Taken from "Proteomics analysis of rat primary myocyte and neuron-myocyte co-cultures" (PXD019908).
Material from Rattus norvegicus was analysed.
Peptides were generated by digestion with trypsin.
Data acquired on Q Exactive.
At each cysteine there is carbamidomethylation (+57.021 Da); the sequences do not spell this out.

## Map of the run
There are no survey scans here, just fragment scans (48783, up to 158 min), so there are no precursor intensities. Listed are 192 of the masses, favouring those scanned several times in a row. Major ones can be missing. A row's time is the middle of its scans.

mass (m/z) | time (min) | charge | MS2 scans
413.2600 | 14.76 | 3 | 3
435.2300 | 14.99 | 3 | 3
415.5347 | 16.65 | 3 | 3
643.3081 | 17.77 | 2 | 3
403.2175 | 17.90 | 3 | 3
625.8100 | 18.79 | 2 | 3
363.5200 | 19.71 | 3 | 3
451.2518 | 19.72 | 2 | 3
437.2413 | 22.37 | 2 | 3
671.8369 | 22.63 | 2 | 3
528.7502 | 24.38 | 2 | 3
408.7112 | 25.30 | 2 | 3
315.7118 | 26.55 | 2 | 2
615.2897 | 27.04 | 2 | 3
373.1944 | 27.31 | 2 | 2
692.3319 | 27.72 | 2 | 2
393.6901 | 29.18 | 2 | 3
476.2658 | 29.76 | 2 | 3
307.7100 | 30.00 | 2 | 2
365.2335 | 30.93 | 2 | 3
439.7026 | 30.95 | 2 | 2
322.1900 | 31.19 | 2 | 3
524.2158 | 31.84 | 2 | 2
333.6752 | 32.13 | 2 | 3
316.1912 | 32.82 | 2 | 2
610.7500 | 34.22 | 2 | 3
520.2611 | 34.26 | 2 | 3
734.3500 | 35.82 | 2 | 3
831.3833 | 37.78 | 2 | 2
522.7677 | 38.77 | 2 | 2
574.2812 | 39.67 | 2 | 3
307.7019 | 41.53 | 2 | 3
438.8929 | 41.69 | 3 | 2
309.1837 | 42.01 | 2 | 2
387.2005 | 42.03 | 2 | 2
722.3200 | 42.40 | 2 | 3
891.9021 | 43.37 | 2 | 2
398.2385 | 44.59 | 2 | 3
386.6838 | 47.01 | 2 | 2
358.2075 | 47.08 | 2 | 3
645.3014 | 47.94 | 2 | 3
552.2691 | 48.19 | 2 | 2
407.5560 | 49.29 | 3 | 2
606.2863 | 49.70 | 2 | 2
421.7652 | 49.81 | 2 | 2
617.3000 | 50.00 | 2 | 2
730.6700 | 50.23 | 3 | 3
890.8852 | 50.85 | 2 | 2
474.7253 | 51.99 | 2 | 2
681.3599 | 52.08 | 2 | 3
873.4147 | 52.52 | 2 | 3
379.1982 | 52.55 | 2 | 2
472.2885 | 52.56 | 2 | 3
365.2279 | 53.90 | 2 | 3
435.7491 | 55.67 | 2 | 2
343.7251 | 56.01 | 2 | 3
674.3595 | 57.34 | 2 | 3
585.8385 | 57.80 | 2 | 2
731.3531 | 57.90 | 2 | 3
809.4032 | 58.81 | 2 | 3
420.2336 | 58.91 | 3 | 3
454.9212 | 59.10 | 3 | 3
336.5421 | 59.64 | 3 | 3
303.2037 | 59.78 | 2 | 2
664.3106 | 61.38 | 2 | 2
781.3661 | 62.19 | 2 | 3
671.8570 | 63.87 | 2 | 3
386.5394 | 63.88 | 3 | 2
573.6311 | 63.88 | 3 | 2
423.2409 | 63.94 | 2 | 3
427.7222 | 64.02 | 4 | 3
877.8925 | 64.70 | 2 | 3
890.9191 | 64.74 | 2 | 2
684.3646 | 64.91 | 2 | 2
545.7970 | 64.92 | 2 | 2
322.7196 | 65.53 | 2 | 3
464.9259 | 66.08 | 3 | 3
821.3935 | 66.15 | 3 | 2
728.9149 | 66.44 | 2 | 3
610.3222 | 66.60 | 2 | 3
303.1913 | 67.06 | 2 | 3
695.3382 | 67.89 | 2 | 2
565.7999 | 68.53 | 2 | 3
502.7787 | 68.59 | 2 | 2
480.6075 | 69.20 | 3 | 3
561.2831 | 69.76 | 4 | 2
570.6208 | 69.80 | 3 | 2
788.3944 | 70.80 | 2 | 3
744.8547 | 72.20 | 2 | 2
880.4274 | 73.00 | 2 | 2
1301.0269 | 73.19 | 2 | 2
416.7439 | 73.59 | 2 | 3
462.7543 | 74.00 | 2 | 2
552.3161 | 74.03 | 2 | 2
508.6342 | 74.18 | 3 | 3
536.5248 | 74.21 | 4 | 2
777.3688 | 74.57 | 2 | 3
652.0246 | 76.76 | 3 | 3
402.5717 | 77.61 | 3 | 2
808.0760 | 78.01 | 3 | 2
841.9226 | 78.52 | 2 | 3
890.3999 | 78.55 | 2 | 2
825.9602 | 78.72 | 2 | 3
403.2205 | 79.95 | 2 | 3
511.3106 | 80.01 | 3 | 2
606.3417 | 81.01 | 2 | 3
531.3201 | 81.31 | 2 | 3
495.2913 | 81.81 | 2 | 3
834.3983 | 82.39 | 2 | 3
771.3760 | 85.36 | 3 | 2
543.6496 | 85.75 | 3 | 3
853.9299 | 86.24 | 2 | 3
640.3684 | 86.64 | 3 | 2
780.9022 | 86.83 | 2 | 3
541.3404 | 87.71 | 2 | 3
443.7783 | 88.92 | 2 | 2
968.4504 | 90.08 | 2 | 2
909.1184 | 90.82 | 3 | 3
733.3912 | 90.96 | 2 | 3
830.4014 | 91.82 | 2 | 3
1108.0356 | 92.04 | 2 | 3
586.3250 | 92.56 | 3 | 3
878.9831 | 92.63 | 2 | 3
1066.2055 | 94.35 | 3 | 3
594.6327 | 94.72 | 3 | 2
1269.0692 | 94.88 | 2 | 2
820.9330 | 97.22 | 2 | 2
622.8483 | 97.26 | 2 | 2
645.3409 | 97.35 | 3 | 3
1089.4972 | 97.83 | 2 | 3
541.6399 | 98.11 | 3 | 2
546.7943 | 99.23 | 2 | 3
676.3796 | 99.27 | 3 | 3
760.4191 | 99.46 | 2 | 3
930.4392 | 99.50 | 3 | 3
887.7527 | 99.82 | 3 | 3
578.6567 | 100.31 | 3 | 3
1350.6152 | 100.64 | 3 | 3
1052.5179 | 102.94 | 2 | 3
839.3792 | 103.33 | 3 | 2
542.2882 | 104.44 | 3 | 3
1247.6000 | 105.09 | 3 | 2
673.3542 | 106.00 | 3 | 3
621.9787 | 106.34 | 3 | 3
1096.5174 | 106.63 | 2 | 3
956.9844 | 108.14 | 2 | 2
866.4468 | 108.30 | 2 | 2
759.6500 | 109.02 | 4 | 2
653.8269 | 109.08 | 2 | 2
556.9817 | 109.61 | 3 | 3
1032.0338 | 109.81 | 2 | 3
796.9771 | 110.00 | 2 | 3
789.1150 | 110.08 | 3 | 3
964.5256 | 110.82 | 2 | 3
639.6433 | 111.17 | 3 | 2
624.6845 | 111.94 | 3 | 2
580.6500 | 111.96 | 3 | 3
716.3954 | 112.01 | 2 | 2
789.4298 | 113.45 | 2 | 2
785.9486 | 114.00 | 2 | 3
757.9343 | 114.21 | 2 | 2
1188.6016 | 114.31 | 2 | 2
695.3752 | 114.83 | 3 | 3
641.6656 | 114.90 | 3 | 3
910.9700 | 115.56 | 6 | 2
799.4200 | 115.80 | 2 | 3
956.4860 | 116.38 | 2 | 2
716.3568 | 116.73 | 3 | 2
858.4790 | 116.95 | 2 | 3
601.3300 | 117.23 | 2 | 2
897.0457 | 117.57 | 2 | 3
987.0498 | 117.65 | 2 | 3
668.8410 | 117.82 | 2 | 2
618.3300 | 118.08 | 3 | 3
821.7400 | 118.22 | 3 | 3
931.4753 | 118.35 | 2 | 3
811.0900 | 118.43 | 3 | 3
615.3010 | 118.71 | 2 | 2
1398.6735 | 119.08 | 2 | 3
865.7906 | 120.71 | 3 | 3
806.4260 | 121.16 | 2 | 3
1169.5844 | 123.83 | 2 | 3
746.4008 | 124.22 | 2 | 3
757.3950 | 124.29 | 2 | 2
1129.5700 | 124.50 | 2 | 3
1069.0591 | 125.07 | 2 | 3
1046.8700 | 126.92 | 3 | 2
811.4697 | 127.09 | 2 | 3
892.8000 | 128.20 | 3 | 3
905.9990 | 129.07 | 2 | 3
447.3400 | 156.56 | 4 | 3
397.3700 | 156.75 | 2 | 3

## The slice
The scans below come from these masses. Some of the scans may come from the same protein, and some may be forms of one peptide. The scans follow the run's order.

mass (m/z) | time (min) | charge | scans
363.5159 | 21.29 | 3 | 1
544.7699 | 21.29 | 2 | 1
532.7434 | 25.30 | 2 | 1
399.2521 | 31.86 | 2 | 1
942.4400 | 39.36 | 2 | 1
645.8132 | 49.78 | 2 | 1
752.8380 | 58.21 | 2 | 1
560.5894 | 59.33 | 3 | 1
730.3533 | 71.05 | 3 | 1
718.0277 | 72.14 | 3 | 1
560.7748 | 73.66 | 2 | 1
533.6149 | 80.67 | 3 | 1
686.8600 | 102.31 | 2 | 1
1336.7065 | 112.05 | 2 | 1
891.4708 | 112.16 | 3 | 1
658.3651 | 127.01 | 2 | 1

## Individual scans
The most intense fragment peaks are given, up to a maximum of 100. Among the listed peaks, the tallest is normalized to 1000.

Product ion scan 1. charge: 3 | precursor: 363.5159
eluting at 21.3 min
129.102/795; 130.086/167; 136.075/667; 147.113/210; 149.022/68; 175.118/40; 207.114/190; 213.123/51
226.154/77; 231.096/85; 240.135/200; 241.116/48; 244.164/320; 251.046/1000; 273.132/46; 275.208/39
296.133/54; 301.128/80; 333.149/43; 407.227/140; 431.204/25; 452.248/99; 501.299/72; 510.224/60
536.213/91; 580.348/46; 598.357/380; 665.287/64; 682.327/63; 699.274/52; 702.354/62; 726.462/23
Best candidate: KEEGTHYPK
Conf.: almost certain, 99%
Protein: Interferon activated gene 204 (Mnda, Q5U2R8)
Explained peaks: 129.10 -> y1-H2O | 130.09 -> y1-NH3 | 136.08 -> Imm-Y | 147.11 -> y1 | 226.15 -> y2-H2O | 240.14 -> b2-H2O | 241.12 -> b2-NH3 | 244.16 -> y2 | 273.13 -> b5++ | 296.13 -> int(GTH) | 333.15 -> b6-NH3++ | 407.23 -> y3 | 665.29 -> b6-NH3 | 682.33 -> b6 | 702.35 -> y6

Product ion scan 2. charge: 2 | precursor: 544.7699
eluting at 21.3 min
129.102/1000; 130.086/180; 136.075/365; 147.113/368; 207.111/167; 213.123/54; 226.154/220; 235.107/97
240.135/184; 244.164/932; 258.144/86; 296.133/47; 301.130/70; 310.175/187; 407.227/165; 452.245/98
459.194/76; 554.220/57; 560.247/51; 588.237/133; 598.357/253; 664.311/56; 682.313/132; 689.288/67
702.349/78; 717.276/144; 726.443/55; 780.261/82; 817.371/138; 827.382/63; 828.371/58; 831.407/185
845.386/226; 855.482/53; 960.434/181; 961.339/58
Same neutral mass as scan 1, at another charge and at about the same time. The peaks in common include that scan's b6, y1, y2, y3 and y6.
Best candidate: KEEGTHYPK
Conf.: almost certain, 99%
Protein: Interferon activated gene 204 (Mnda, Q5U2R8)
Explained peaks: 129.10 -> y1-H2O | 130.09 -> y1-NH3 | 136.08 -> Imm-Y | 147.11 -> y1 | 226.15 -> y2-H2O | 240.14 -> b2-H2O | 244.16 -> y2 | 258.14 -> b2 | 296.13 -> int(GTH) | 301.13 -> int(HY) | 407.23 -> y3 | 459.19 -> int(GTHY) | 664.31 -> b6-H2O | 682.31 -> b6 | 702.35 -> y6 | 827.38 -> b7-H2O | 831.41 -> y7 | 845.39 -> b7 | 960.43 -> y8

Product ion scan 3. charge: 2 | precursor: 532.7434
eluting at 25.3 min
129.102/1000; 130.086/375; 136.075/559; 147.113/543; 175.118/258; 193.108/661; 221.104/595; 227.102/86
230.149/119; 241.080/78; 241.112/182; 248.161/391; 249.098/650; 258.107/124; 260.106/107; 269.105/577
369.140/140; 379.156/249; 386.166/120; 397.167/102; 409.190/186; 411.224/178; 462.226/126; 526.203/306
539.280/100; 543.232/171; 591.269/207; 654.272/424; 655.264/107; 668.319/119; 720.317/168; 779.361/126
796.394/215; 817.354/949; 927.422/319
Best candidate: HMQEQYTK
Conf.: almost certain, 99%
Protein: Interferon activated gene 204 (Mnda, Q5U2R8)
Explained peaks: 129.10 -> y1-H2O | 130.09 -> y1-NH3 | 136.08 -> Imm-Y | 147.11 -> y1 | 230.15 -> y2-H2O | 241.11 -> a2 | 248.16 -> y2 | 258.11 -> int(QE) | 260.11 -> int(MQ) | 269.11 -> b2 | 379.16 -> b3-H2O | 386.17 -> int(QEQ) | 397.17 -> b3 | 411.22 -> y3 | 526.20 -> b4 | 539.28 -> y4 | 654.27 -> b5 | 668.32 -> y5 | 779.36 -> y6-NH3 | 796.39 -> y6 | 927.42 -> y7

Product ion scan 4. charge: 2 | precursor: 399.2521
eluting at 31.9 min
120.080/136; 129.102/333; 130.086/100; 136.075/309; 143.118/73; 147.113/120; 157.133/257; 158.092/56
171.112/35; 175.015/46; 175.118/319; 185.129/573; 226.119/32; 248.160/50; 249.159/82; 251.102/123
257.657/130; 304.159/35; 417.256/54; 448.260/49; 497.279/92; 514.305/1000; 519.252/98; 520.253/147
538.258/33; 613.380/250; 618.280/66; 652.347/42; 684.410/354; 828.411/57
Best candidate: IAVPNKR
Conf.: highly likely, 85%
Not ruled out: LAVPNKR [less likely, 15%]
The I/L forms fit the peaks equally well.
Protein: Interferon activated gene 204 (Mnda, Q5U2R8)
Explained peaks, taking the likeliest candidate: 143.12 -> int(AV-CO) | 157.13 -> a2 | 158.09 -> y1-NH3 | 171.11 -> int(AV) | 175.12 -> y1 | 185.13 -> b2 | 257.66 -> y4++ | 417.26 -> y3 | 497.28 -> y4-NH3 | 514.31 -> y4 | 613.38 -> y5 | 684.41 -> y6

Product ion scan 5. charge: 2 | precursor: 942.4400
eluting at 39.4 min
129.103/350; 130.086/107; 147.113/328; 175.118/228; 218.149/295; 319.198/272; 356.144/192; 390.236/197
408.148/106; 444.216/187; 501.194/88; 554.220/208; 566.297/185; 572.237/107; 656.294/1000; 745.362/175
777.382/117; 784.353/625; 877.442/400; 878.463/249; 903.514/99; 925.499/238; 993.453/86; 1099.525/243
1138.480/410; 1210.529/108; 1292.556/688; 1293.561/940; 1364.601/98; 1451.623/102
Best candidate: ASERPDQPPCPEEATAK via the M+1 peak
Conf.: almost certain, 99%
Protein: Interferon activated gene 204 (Mnda, Q5U2R8)
Explained peaks: 129.10 -> y1-H2O | 130.09 -> y1-NH3 | 147.11 -> y1 | 218.15 -> y2 | 319.20 -> y3 | 356.14 -> int(PEE) | 390.24 -> y4 | 444.22 -> b4 | 656.29 -> b6 | 745.36 -> y7 | 784.35 -> b7 | 1099.53 -> y10 | 1138.48 -> b10 | 1210.53 -> y11-NH3 | 1364.60 -> b12

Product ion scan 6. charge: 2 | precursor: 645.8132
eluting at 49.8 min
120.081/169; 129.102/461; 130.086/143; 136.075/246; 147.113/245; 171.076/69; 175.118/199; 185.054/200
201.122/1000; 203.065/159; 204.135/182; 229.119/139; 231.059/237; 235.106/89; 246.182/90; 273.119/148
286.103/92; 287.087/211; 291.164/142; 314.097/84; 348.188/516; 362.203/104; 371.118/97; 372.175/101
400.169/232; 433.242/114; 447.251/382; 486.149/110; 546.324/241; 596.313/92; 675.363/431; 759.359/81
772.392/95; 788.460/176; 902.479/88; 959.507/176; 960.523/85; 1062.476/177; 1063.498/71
Best candidate: DDTGNIEVVGSGK
Conf.: almost certain, 99%
Protein: Interferon activated gene 204 (Mnda, Q5U2R8)
Explained peaks: 129.10 -> y1-H2O | 130.09 -> y1-NH3 | 147.11 -> y1 | 201.12 -> int(EV-CO) | 203.07 -> a2 | 204.14 -> y2 | 229.12 -> int(EV) | 231.06 -> b2 | 273.12 -> int(TGN) | 291.16 -> y3 | 314.10 -> b3-H2O | 348.19 -> y4 | 371.12 -> b4-H2O | 447.25 -> y5 | 486.15 -> b5-NH3 | 546.32 -> y6 | 675.36 -> y7 | 788.46 -> y8 | 902.48 -> y9 | 959.51 -> y10

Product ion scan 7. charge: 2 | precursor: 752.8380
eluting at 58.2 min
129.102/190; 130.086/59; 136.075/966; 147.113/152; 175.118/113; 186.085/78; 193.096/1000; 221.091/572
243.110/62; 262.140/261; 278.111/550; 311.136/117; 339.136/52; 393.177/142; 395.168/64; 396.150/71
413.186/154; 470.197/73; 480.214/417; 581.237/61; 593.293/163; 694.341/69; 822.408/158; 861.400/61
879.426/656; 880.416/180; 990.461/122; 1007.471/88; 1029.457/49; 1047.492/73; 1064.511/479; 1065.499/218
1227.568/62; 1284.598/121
Best candidate: GYGYGQGAGTLSMDK
Conf.: almost certain, 99%
Protein: Cysteine and glycine-rich protein 1 (Csrp1, P47875)
Explained peaks: 129.10 -> y1-H2O | 130.09 -> y1-NH3 | 136.08 -> Imm-Y | 147.11 -> y1 | 186.09 -> int(GQ) | 193.10 -> a2 | 221.09 -> b2 | 243.11 -> int(GQG) | 262.14 -> y2 | 278.11 -> b3 | 393.18 -> y3 | 480.21 -> y4 | 593.29 -> y5 | 694.34 -> y6 | 822.41 -> y8 | 861.40 -> y9-H2O | 879.43 -> y9 | 990.46 -> y10-NH3 | 1007.47 -> y10 | 1047.49 -> y11-NH3 | 1064.51 -> y11 | 1227.57 -> y12 | 1284.60 -> y13

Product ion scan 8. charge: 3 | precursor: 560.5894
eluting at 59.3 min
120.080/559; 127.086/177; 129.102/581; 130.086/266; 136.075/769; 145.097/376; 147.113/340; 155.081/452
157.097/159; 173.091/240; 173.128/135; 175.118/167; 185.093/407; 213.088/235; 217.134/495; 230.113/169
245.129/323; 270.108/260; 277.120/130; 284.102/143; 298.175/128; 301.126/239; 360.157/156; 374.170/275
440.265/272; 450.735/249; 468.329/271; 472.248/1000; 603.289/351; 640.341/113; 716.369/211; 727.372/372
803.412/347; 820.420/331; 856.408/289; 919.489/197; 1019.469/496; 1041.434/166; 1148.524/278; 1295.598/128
Best candidate: ATDPFEYESAEHGVK
Conf.: almost certain, 99%
Protein: Interferon activated gene 204 (Mnda, Q5U2R8)
Explained peaks: 120.08 -> Imm-F | 129.10 -> y1-H2O | 130.09 -> y1-NH3 | 136.08 -> Imm-Y | 145.10 -> a2 | 147.11 -> y1 | 155.08 -> b2-H2O | 157.10 -> int(GV) | 173.09 -> b2 | 185.09 -> int(DP-CO) | 213.09 -> int(DP) | 217.13 -> int(PF-CO) | 245.13 -> int(PF) | 270.11 -> b3-H2O | 277.12 -> int(FE) | 360.16 -> int(DPF) | 374.17 -> int(PFE) | 440.27 -> y4 | 640.34 -> y6 | 727.37 -> y7 | 856.41 -> y8 | 1019.47 -> y9 | 1148.52 -> y10 | 1295.60 -> y11

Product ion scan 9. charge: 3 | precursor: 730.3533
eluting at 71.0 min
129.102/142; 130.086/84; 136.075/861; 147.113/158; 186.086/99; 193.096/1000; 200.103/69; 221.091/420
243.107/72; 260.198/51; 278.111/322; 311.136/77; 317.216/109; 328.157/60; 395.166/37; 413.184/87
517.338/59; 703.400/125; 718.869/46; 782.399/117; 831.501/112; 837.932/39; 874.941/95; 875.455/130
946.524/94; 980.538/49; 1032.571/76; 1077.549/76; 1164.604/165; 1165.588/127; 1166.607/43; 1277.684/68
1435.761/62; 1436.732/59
Relative to scan 7, the neutral mass is about 684.38 Da heavier. Recurring here: scan 7's b2, b3 and y1. Moved by the same mass: that scan's y2 to 946.52 (y9 here), y3 to 1077.55 (y10 here), y4 to 1164.60 (y11 here), y5 to 1277.68 (y12 here).
Best candidate: GYGYGQGAGTLSMDKGESLGIK
Conf.: almost certain, 99%
Protein: Cysteine and glycine-rich protein 1 (Csrp1, P47875)
Explained peaks: 129.10 -> y1-H2O | 130.09 -> y1-NH3 | 136.08 -> Imm-Y | 147.11 -> y1 | 186.09 -> int(GQ) | 193.10 -> a2 | 221.09 -> b2 | 260.20 -> y2 | 278.11 -> b3 | 317.22 -> y3 | 517.34 -> y5 | 703.40 -> y7 | 782.40 -> y16++ | 831.50 -> y8 | 837.93 -> y17-NH3++ | 874.94 -> y18++ | 946.52 -> y9 | 1077.55 -> y10 | 1164.60 -> y11 | 1277.68 -> y12 | 1435.76 -> y14

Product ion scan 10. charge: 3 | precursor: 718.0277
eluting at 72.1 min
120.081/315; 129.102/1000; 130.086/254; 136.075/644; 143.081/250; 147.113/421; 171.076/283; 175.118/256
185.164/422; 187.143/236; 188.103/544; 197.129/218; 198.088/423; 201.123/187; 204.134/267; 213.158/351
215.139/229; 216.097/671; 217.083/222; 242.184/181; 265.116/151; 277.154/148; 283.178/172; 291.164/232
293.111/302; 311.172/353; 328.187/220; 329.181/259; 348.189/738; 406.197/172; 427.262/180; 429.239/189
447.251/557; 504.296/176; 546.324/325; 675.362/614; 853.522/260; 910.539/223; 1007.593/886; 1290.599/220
Relative to scan 6, this peptide measures about 861.45 Da heavier. Shared peaks include scan 6's y1, y2, y3, y4, y5, y6 and y7.
Best candidate: NTIYELKDDTGNIEVVGSGK
Conf.: almost certain, 99%
Protein: Interferon activated gene 204 (Mnda, Q5U2R8)
Explained peaks: 129.10 -> y1-H2O | 130.09 -> y1-NH3 | 136.08 -> Imm-Y | 147.11 -> y1 | 187.14 -> int(TI-CO) | 188.10 -> a2 | 197.13 -> int(TI-H2O) | 198.09 -> b2-H2O | 204.13 -> y2 | 215.14 -> int(TI) | 216.10 -> b2 | 217.08 -> int(DT) | 242.18 -> int(LK) | 265.12 -> int(YE-CO) | 277.15 -> int(IY) | 291.16 -> y3 | 293.11 -> int(YE) | 311.17 -> b3-H2O | 328.19 -> int(EVV) | 329.18 -> b3 | 348.19 -> y4 | 406.20 -> int(IYE) | 429.24 -> y5-H2O | 447.25 -> y5 | 546.32 -> y6 | 675.36 -> y7 | 1290.60 -> y13

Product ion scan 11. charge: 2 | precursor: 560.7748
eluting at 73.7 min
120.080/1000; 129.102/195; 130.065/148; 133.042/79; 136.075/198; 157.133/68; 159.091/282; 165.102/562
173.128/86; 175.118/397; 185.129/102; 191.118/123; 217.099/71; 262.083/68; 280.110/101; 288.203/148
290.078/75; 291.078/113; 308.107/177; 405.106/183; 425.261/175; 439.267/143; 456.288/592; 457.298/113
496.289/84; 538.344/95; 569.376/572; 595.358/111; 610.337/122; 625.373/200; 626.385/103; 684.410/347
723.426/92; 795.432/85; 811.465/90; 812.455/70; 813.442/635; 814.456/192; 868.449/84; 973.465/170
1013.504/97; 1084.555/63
Best candidate: FCEDLPALR
Conf.: almost certain, 99%
Protein: Interferon activated gene 204 (Mnda, Q5U2R8)
Explained peaks: 120.08 -> Imm-F | 133.04 -> Imm-C(cam) | 157.13 -> int(AL-CO) | 175.12 -> y1 | 185.13 -> int(AL) | 262.08 -> int(CE-CO) | 280.11 -> a2 | 288.20 -> y2 | 290.08 -> int(CE) | 308.11 -> b2 | 405.11 -> int(CED) | 439.27 -> y4-NH3 | 456.29 -> y4 | 569.38 -> y5 | 684.41 -> y6 | 795.43 -> y7-H2O | 813.44 -> y7 | 973.47 -> y8
Another precursor seems to contribute: KPGVNVASDWSIHLR/3 at m/z 560.30, with 425.26 -> y3 | 496.29 -> b5 | 538.34 -> y4 | 595.36 -> b6 | 625.37 -> y5 | 868.45 -> b9 | 1084.56 -> y9

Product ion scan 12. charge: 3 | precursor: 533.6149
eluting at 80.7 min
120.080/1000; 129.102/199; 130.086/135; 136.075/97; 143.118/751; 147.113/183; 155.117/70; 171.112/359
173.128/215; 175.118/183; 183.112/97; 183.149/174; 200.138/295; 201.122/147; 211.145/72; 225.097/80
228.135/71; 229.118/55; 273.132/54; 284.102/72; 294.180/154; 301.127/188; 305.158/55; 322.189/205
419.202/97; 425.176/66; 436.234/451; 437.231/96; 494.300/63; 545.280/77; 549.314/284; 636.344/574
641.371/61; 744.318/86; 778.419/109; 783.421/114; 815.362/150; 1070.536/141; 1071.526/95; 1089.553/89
Best candidate: GLEPLSSHHFSLFK
Conf.: almost certain, 99%
Protein: Interferon activated gene 204 (Mnda, Q5U2R8)
Explained peaks: 120.08 -> Imm-F | 129.10 -> y1-H2O | 130.09 -> y1-NH3 | 143.12 -> a2 | 147.11 -> y1 | 171.11 -> b2 | 173.13 -> int(LS-CO) | 183.11 -> int(LS-H2O) | 183.15 -> int(PL-CO) | 201.12 -> int(LS) | 211.15 -> int(PL) | 225.10 -> int(SH) | 294.18 -> y2 | 494.30 -> y4 | 545.28 -> y9++ | 641.37 -> y5 | 778.42 -> y6 | 1071.53 -> y9-H2O | 1089.55 -> y9
Another precursor seems to contribute: NLYHSEAFSINFR/3 at m/z 533.26, with 175.12 -> y1 | 228.14 -> b2 | 322.19 -> y2 | 436.23 -> y3 | 549.31 -> y4 | 636.34 -> y5 | 783.42 -> y6

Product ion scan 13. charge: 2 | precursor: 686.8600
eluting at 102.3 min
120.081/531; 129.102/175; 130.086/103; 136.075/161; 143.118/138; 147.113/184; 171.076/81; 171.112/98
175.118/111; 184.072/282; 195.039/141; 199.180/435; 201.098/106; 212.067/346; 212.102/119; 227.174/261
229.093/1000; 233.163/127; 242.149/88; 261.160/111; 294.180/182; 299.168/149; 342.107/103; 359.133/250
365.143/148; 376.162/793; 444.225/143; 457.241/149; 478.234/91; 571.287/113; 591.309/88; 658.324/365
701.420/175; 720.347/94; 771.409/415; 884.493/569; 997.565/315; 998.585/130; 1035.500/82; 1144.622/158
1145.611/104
Best candidate: NNFIIISNYFK
Conf.: highly likely, 90%
Protein: Interferon activated gene 204 (Mnda, Q5U2R8)
Explained peaks: 120.08 -> Imm-F | 129.10 -> y1-H2O | 130.09 -> y1-NH3 | 136.08 -> Imm-Y | 147.11 -> y1 | 199.18 -> int(II-CO) | 201.10 -> a2 | 212.07 -> b2-NH3 | 227.17 -> int(II) | 229.09 -> b2 | 233.16 -> int(FI-CO) | 261.16 -> int(FI) | 294.18 -> y2 | 359.13 -> b3-NH3 | 365.14 -> int(SNY) | 376.16 -> b3 | 457.24 -> y3 | 571.29 -> y4 | 658.32 -> y5 | 771.41 -> y6 | 884.49 -> y7 | 997.57 -> y8 | 1144.62 -> y9

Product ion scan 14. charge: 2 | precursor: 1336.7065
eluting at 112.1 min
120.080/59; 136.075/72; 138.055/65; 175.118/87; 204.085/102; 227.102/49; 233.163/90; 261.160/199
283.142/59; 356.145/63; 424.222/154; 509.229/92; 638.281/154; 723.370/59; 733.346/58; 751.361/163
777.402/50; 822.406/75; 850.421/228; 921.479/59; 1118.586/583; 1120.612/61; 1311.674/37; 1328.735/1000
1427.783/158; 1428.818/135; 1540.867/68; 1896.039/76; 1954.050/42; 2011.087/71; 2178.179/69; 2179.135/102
Best candidate: LFYAPAGGPEELVPIPGNTNYAILR
Conf.: highly likely, 90%
Protein: Collagen type XII alpha 1 chain (Col12a1, A0A0G2KAJ7)
Explained peaks: 120.08 -> Imm-F | 136.08 -> Imm-Y | 175.12 -> y1 | 227.10 -> int(PE) | 233.16 -> a2 | 261.16 -> b2 | 283.14 -> int(PAGG) | 356.15 -> int(PEE) | 424.22 -> b3 | 777.40 -> b8 | 1118.59 -> y10 | 1328.74 -> y12 | 1427.78 -> y13 | 1540.87 -> y14 | 1896.04 -> y17 | 2178.18 -> y21

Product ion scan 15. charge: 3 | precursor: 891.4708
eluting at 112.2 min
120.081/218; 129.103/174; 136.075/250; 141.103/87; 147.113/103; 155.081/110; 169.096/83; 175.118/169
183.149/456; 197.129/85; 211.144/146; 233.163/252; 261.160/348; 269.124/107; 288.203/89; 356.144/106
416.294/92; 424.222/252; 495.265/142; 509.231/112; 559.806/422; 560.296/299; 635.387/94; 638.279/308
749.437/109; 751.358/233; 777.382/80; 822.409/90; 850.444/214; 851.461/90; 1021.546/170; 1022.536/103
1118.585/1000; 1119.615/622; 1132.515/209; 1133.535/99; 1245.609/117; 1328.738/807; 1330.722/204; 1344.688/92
Same neutral mass as scan 14, in a different charge state and at about the same time. Shared peaks include that scan's b2, b3, y1, y10 and y12.
Best candidate: LFYAPAGGPEELVPIPGNTNYAILR
Conf.: almost certain, 99%
Protein: Collagen type XII alpha 1 chain (Col12a1, A0A0G2KAJ7)
Explained peaks: 120.08 -> Imm-F | 136.08 -> Imm-Y | 141.10 -> int(AP-CO) | 155.08 -> int(GP) | 169.10 -> int(AP) | 175.12 -> y1 | 183.15 -> int(PI-CO) | 197.13 -> int(VP) | 211.14 -> int(PI) | 233.16 -> a2 | 261.16 -> b2 | 269.12 -> int(PGN) | 288.20 -> y2 | 356.14 -> int(PEE) | 424.22 -> b3 | 495.27 -> b4 | 559.81 -> y10++ | 635.39 -> y5 | 749.44 -> y6 | 777.38 -> b8 | 1021.55 -> y9 | 1118.59 -> y10 | 1132.52 -> b11 | 1245.61 -> b12 | 1328.74 -> y12 | 1344.69 -> b13

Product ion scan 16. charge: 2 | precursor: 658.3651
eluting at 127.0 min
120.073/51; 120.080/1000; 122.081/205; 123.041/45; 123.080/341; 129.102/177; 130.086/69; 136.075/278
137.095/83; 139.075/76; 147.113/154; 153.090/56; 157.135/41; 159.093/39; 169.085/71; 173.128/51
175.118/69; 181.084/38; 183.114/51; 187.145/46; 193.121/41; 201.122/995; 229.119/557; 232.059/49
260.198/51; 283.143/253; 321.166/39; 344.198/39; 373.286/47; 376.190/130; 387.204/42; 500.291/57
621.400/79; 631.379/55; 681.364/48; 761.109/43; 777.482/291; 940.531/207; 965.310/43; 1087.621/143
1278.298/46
Best candidate: DLFYGVFTLIK
Conf.: almost certain, 99%
Protein: Interferon activated gene 204 (Mnda, Q5U2R8)
Explained peaks: 120.08 -> Imm-F | 129.10 -> y1-H2O | 130.09 -> y1-NH3 | 136.08 -> Imm-Y | 147.11 -> y1 | 201.12 -> a2 | 229.12 -> b2 | 260.20 -> y2 | 373.29 -> y3 | 376.19 -> b3 | 621.40 -> y5 | 777.48 -> y7 | 1087.62 -> y9

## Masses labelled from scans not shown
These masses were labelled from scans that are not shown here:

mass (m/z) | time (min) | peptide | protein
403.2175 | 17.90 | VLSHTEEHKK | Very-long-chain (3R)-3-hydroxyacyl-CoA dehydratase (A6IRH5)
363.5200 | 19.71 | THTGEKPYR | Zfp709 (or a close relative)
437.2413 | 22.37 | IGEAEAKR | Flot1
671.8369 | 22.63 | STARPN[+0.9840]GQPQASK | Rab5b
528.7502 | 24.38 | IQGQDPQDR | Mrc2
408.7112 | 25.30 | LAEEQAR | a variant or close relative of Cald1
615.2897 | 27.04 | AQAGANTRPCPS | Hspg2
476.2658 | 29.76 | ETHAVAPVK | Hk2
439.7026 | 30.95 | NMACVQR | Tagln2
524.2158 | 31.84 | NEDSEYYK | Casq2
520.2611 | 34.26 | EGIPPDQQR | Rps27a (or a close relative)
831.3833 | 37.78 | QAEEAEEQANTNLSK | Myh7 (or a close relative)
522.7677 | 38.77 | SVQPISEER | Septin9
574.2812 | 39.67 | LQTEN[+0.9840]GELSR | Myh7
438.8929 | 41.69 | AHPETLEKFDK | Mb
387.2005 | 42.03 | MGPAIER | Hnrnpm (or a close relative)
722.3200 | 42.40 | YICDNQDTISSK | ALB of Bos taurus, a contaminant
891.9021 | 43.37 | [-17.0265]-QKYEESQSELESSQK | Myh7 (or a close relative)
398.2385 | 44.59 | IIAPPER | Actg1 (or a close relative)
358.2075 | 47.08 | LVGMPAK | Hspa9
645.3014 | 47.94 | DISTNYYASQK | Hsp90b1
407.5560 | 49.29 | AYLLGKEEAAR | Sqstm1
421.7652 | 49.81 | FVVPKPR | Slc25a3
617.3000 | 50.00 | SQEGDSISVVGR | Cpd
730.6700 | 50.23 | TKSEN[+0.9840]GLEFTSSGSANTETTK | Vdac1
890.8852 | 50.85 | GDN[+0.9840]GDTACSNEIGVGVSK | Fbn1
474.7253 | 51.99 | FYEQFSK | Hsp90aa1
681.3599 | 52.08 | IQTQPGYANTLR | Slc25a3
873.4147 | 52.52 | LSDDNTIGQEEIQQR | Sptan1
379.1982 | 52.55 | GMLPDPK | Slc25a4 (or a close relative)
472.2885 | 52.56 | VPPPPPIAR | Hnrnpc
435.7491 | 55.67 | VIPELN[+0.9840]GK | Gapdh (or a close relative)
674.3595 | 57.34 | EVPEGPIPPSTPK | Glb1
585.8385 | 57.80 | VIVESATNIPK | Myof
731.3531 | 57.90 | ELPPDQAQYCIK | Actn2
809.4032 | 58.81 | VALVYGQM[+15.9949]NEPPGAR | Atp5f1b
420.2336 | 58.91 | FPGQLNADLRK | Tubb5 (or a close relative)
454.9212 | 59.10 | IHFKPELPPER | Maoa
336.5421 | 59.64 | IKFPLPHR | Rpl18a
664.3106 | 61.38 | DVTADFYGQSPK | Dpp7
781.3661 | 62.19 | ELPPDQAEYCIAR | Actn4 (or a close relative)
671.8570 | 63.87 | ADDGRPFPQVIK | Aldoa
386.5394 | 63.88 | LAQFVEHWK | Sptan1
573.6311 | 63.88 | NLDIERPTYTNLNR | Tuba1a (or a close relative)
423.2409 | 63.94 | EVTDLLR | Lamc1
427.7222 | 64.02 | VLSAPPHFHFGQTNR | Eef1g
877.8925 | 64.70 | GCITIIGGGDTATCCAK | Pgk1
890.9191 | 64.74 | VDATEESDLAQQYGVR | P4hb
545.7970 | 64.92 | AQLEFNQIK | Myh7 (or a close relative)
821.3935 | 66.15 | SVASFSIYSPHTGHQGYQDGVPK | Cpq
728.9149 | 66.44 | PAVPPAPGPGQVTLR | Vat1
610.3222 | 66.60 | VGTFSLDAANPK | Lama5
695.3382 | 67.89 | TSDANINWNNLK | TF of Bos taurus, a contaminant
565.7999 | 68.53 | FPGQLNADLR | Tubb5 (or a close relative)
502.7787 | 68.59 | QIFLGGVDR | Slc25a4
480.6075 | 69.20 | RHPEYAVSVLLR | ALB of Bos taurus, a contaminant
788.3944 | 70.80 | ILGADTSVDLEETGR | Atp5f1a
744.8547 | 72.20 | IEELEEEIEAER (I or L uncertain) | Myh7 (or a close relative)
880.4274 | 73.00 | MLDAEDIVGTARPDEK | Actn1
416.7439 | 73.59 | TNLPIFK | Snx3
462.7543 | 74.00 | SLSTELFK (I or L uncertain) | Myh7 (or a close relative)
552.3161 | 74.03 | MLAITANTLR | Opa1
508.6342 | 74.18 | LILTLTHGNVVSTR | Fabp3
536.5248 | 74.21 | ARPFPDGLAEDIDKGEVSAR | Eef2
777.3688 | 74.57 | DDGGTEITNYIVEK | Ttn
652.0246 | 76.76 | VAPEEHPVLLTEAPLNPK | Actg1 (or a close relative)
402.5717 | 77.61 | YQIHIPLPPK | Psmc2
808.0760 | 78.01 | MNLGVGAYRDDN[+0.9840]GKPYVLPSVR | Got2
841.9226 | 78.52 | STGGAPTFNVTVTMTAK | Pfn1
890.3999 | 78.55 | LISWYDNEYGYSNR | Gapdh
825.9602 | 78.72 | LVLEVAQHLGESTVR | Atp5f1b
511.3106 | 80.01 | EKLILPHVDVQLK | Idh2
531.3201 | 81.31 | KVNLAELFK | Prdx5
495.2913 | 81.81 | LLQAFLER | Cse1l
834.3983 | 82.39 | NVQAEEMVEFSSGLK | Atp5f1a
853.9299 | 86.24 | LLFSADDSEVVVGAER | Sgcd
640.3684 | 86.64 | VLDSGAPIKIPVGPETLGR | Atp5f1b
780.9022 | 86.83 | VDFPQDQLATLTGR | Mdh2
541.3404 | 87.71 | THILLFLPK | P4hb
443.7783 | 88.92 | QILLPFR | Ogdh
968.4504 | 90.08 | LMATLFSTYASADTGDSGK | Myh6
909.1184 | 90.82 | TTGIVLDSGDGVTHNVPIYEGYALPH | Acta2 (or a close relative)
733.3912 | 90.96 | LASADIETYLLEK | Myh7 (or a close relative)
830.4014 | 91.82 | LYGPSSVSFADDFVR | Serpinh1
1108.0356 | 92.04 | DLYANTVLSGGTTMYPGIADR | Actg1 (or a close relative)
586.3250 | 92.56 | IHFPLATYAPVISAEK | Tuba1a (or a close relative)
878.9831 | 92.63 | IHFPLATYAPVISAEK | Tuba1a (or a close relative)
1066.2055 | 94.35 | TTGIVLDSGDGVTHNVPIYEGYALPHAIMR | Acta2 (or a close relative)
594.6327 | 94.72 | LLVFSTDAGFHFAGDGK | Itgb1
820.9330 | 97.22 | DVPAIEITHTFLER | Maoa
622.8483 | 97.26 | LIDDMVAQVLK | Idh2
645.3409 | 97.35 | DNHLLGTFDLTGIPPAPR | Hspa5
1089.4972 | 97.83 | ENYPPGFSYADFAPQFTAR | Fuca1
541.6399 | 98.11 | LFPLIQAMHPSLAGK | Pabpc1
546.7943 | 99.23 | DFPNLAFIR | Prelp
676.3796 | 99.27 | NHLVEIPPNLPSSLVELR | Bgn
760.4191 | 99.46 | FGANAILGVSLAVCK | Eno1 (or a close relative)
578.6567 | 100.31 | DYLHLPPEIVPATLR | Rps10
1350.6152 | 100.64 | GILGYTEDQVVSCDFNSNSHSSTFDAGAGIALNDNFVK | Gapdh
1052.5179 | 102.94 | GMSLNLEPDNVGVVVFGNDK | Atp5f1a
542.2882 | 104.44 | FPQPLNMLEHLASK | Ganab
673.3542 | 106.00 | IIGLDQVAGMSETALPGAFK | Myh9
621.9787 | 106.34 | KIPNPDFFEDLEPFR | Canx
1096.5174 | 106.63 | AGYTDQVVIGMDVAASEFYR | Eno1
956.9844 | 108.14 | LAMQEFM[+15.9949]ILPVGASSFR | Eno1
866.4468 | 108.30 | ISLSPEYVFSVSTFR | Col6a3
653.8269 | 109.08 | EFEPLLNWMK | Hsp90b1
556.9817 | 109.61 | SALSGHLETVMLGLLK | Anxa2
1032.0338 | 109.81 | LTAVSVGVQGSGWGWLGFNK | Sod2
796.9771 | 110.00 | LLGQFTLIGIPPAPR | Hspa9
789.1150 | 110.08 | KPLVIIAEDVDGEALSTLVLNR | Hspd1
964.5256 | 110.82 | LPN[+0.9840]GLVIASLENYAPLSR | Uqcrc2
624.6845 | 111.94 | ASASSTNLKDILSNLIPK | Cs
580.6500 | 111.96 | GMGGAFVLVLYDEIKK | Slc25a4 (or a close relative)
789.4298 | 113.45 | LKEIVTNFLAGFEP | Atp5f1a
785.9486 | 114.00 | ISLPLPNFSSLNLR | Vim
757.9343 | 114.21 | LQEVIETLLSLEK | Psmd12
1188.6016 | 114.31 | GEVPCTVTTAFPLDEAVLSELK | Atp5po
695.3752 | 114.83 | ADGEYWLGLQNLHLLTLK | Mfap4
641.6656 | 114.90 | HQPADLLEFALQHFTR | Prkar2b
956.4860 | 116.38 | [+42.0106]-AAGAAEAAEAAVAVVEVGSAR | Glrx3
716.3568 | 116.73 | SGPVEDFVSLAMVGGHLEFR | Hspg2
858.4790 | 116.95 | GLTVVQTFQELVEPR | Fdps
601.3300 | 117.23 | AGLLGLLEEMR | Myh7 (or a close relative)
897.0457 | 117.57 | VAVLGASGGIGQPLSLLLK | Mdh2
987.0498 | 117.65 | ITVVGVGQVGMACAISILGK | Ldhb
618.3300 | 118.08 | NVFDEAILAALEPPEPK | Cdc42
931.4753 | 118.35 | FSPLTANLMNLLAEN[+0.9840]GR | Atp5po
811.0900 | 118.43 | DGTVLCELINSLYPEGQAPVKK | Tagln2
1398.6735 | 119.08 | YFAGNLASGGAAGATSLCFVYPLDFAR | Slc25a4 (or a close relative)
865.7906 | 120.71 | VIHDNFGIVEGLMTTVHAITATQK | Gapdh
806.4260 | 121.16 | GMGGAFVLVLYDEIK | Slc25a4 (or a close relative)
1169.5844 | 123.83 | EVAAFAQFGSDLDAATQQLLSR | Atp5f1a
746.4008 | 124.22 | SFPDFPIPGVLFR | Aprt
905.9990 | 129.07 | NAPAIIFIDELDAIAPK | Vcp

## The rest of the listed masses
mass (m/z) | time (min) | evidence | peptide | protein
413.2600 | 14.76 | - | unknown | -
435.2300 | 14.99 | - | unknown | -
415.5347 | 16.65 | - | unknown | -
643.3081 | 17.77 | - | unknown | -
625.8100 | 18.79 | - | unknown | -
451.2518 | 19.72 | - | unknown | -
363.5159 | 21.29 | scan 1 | KEEGTHYPK | Mnda
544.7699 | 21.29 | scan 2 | KEEGTHYPK | Mnda
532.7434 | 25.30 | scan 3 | HMQEQYTK | Mnda
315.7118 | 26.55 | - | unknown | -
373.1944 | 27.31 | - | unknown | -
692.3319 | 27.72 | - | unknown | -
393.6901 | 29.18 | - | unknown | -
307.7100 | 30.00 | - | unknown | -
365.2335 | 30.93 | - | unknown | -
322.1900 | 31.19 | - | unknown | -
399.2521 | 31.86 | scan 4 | IAVPNKR | Mnda
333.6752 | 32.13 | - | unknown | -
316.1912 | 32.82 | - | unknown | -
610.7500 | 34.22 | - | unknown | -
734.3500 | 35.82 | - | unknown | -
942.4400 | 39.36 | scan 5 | ASERPDQPPCPEEATAK via the M+1 peak | Mnda
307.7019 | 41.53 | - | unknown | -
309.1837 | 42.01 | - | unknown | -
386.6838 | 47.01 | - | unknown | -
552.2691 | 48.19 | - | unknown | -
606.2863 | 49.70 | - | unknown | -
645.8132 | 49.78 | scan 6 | DDTGNIEVVGSGK | Mnda
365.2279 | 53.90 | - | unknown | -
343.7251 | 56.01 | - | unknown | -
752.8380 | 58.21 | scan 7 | GYGYGQGAGTLSMDK | Csrp1
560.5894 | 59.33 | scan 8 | ATDPFEYESAEHGVK | Mnda
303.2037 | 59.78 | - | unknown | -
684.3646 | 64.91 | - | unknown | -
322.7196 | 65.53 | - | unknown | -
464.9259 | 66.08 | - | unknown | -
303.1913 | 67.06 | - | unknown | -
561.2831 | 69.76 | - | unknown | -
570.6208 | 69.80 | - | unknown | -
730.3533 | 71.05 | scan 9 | GYGYGQGAGTLSMDKGESLGIK | Csrp1
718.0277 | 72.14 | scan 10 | NTIYELKDDTGNIEVVGSGK | Mnda
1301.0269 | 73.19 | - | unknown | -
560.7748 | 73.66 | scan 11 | FCEDLPALR | Mnda
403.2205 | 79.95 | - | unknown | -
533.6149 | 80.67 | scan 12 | GLEPLSSHHFSLFK | Mnda
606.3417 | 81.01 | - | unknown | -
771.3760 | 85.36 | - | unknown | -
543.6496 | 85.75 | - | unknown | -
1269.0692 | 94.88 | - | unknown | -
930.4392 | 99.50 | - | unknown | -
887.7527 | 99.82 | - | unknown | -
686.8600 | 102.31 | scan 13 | NNFIIISNYFK | Mnda
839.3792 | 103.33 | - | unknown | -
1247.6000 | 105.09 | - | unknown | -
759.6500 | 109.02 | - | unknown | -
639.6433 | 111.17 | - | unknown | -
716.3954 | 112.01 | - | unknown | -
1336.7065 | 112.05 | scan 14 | LFYAPAGGPEELVPIPGNTNYAILR | Col12a1
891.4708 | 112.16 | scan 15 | LFYAPAGGPEELVPIPGNTNYAILR | Col12a1
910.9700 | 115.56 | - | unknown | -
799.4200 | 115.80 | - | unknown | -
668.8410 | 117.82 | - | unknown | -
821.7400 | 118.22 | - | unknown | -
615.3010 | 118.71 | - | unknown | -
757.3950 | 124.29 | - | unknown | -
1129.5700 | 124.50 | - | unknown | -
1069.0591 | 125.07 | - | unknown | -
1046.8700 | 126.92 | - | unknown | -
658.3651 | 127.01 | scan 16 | DLFYGVFTLIK | Mnda
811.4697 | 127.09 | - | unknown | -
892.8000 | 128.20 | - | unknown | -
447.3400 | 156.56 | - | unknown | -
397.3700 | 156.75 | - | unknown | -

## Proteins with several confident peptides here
- Scans 1, 2, 3, 4, 5, 6, 8, 10, 11, 12, 13 and 16: 11 peptides of Interferon activated gene 204 (Mnda, Q5U2R8). These scans cover residues 13-26, 38-45, 68-76, 157-173, 226-240, 270-280, 302-308, 328-338, 345-364 and 420-428 of its 438 residues.
- Scans 7 and 9: 2 peptides of Cysteine and glycine-rich protein 1 (Csrp1, P47875). These scans cover residues 70-91 of its 193 residues.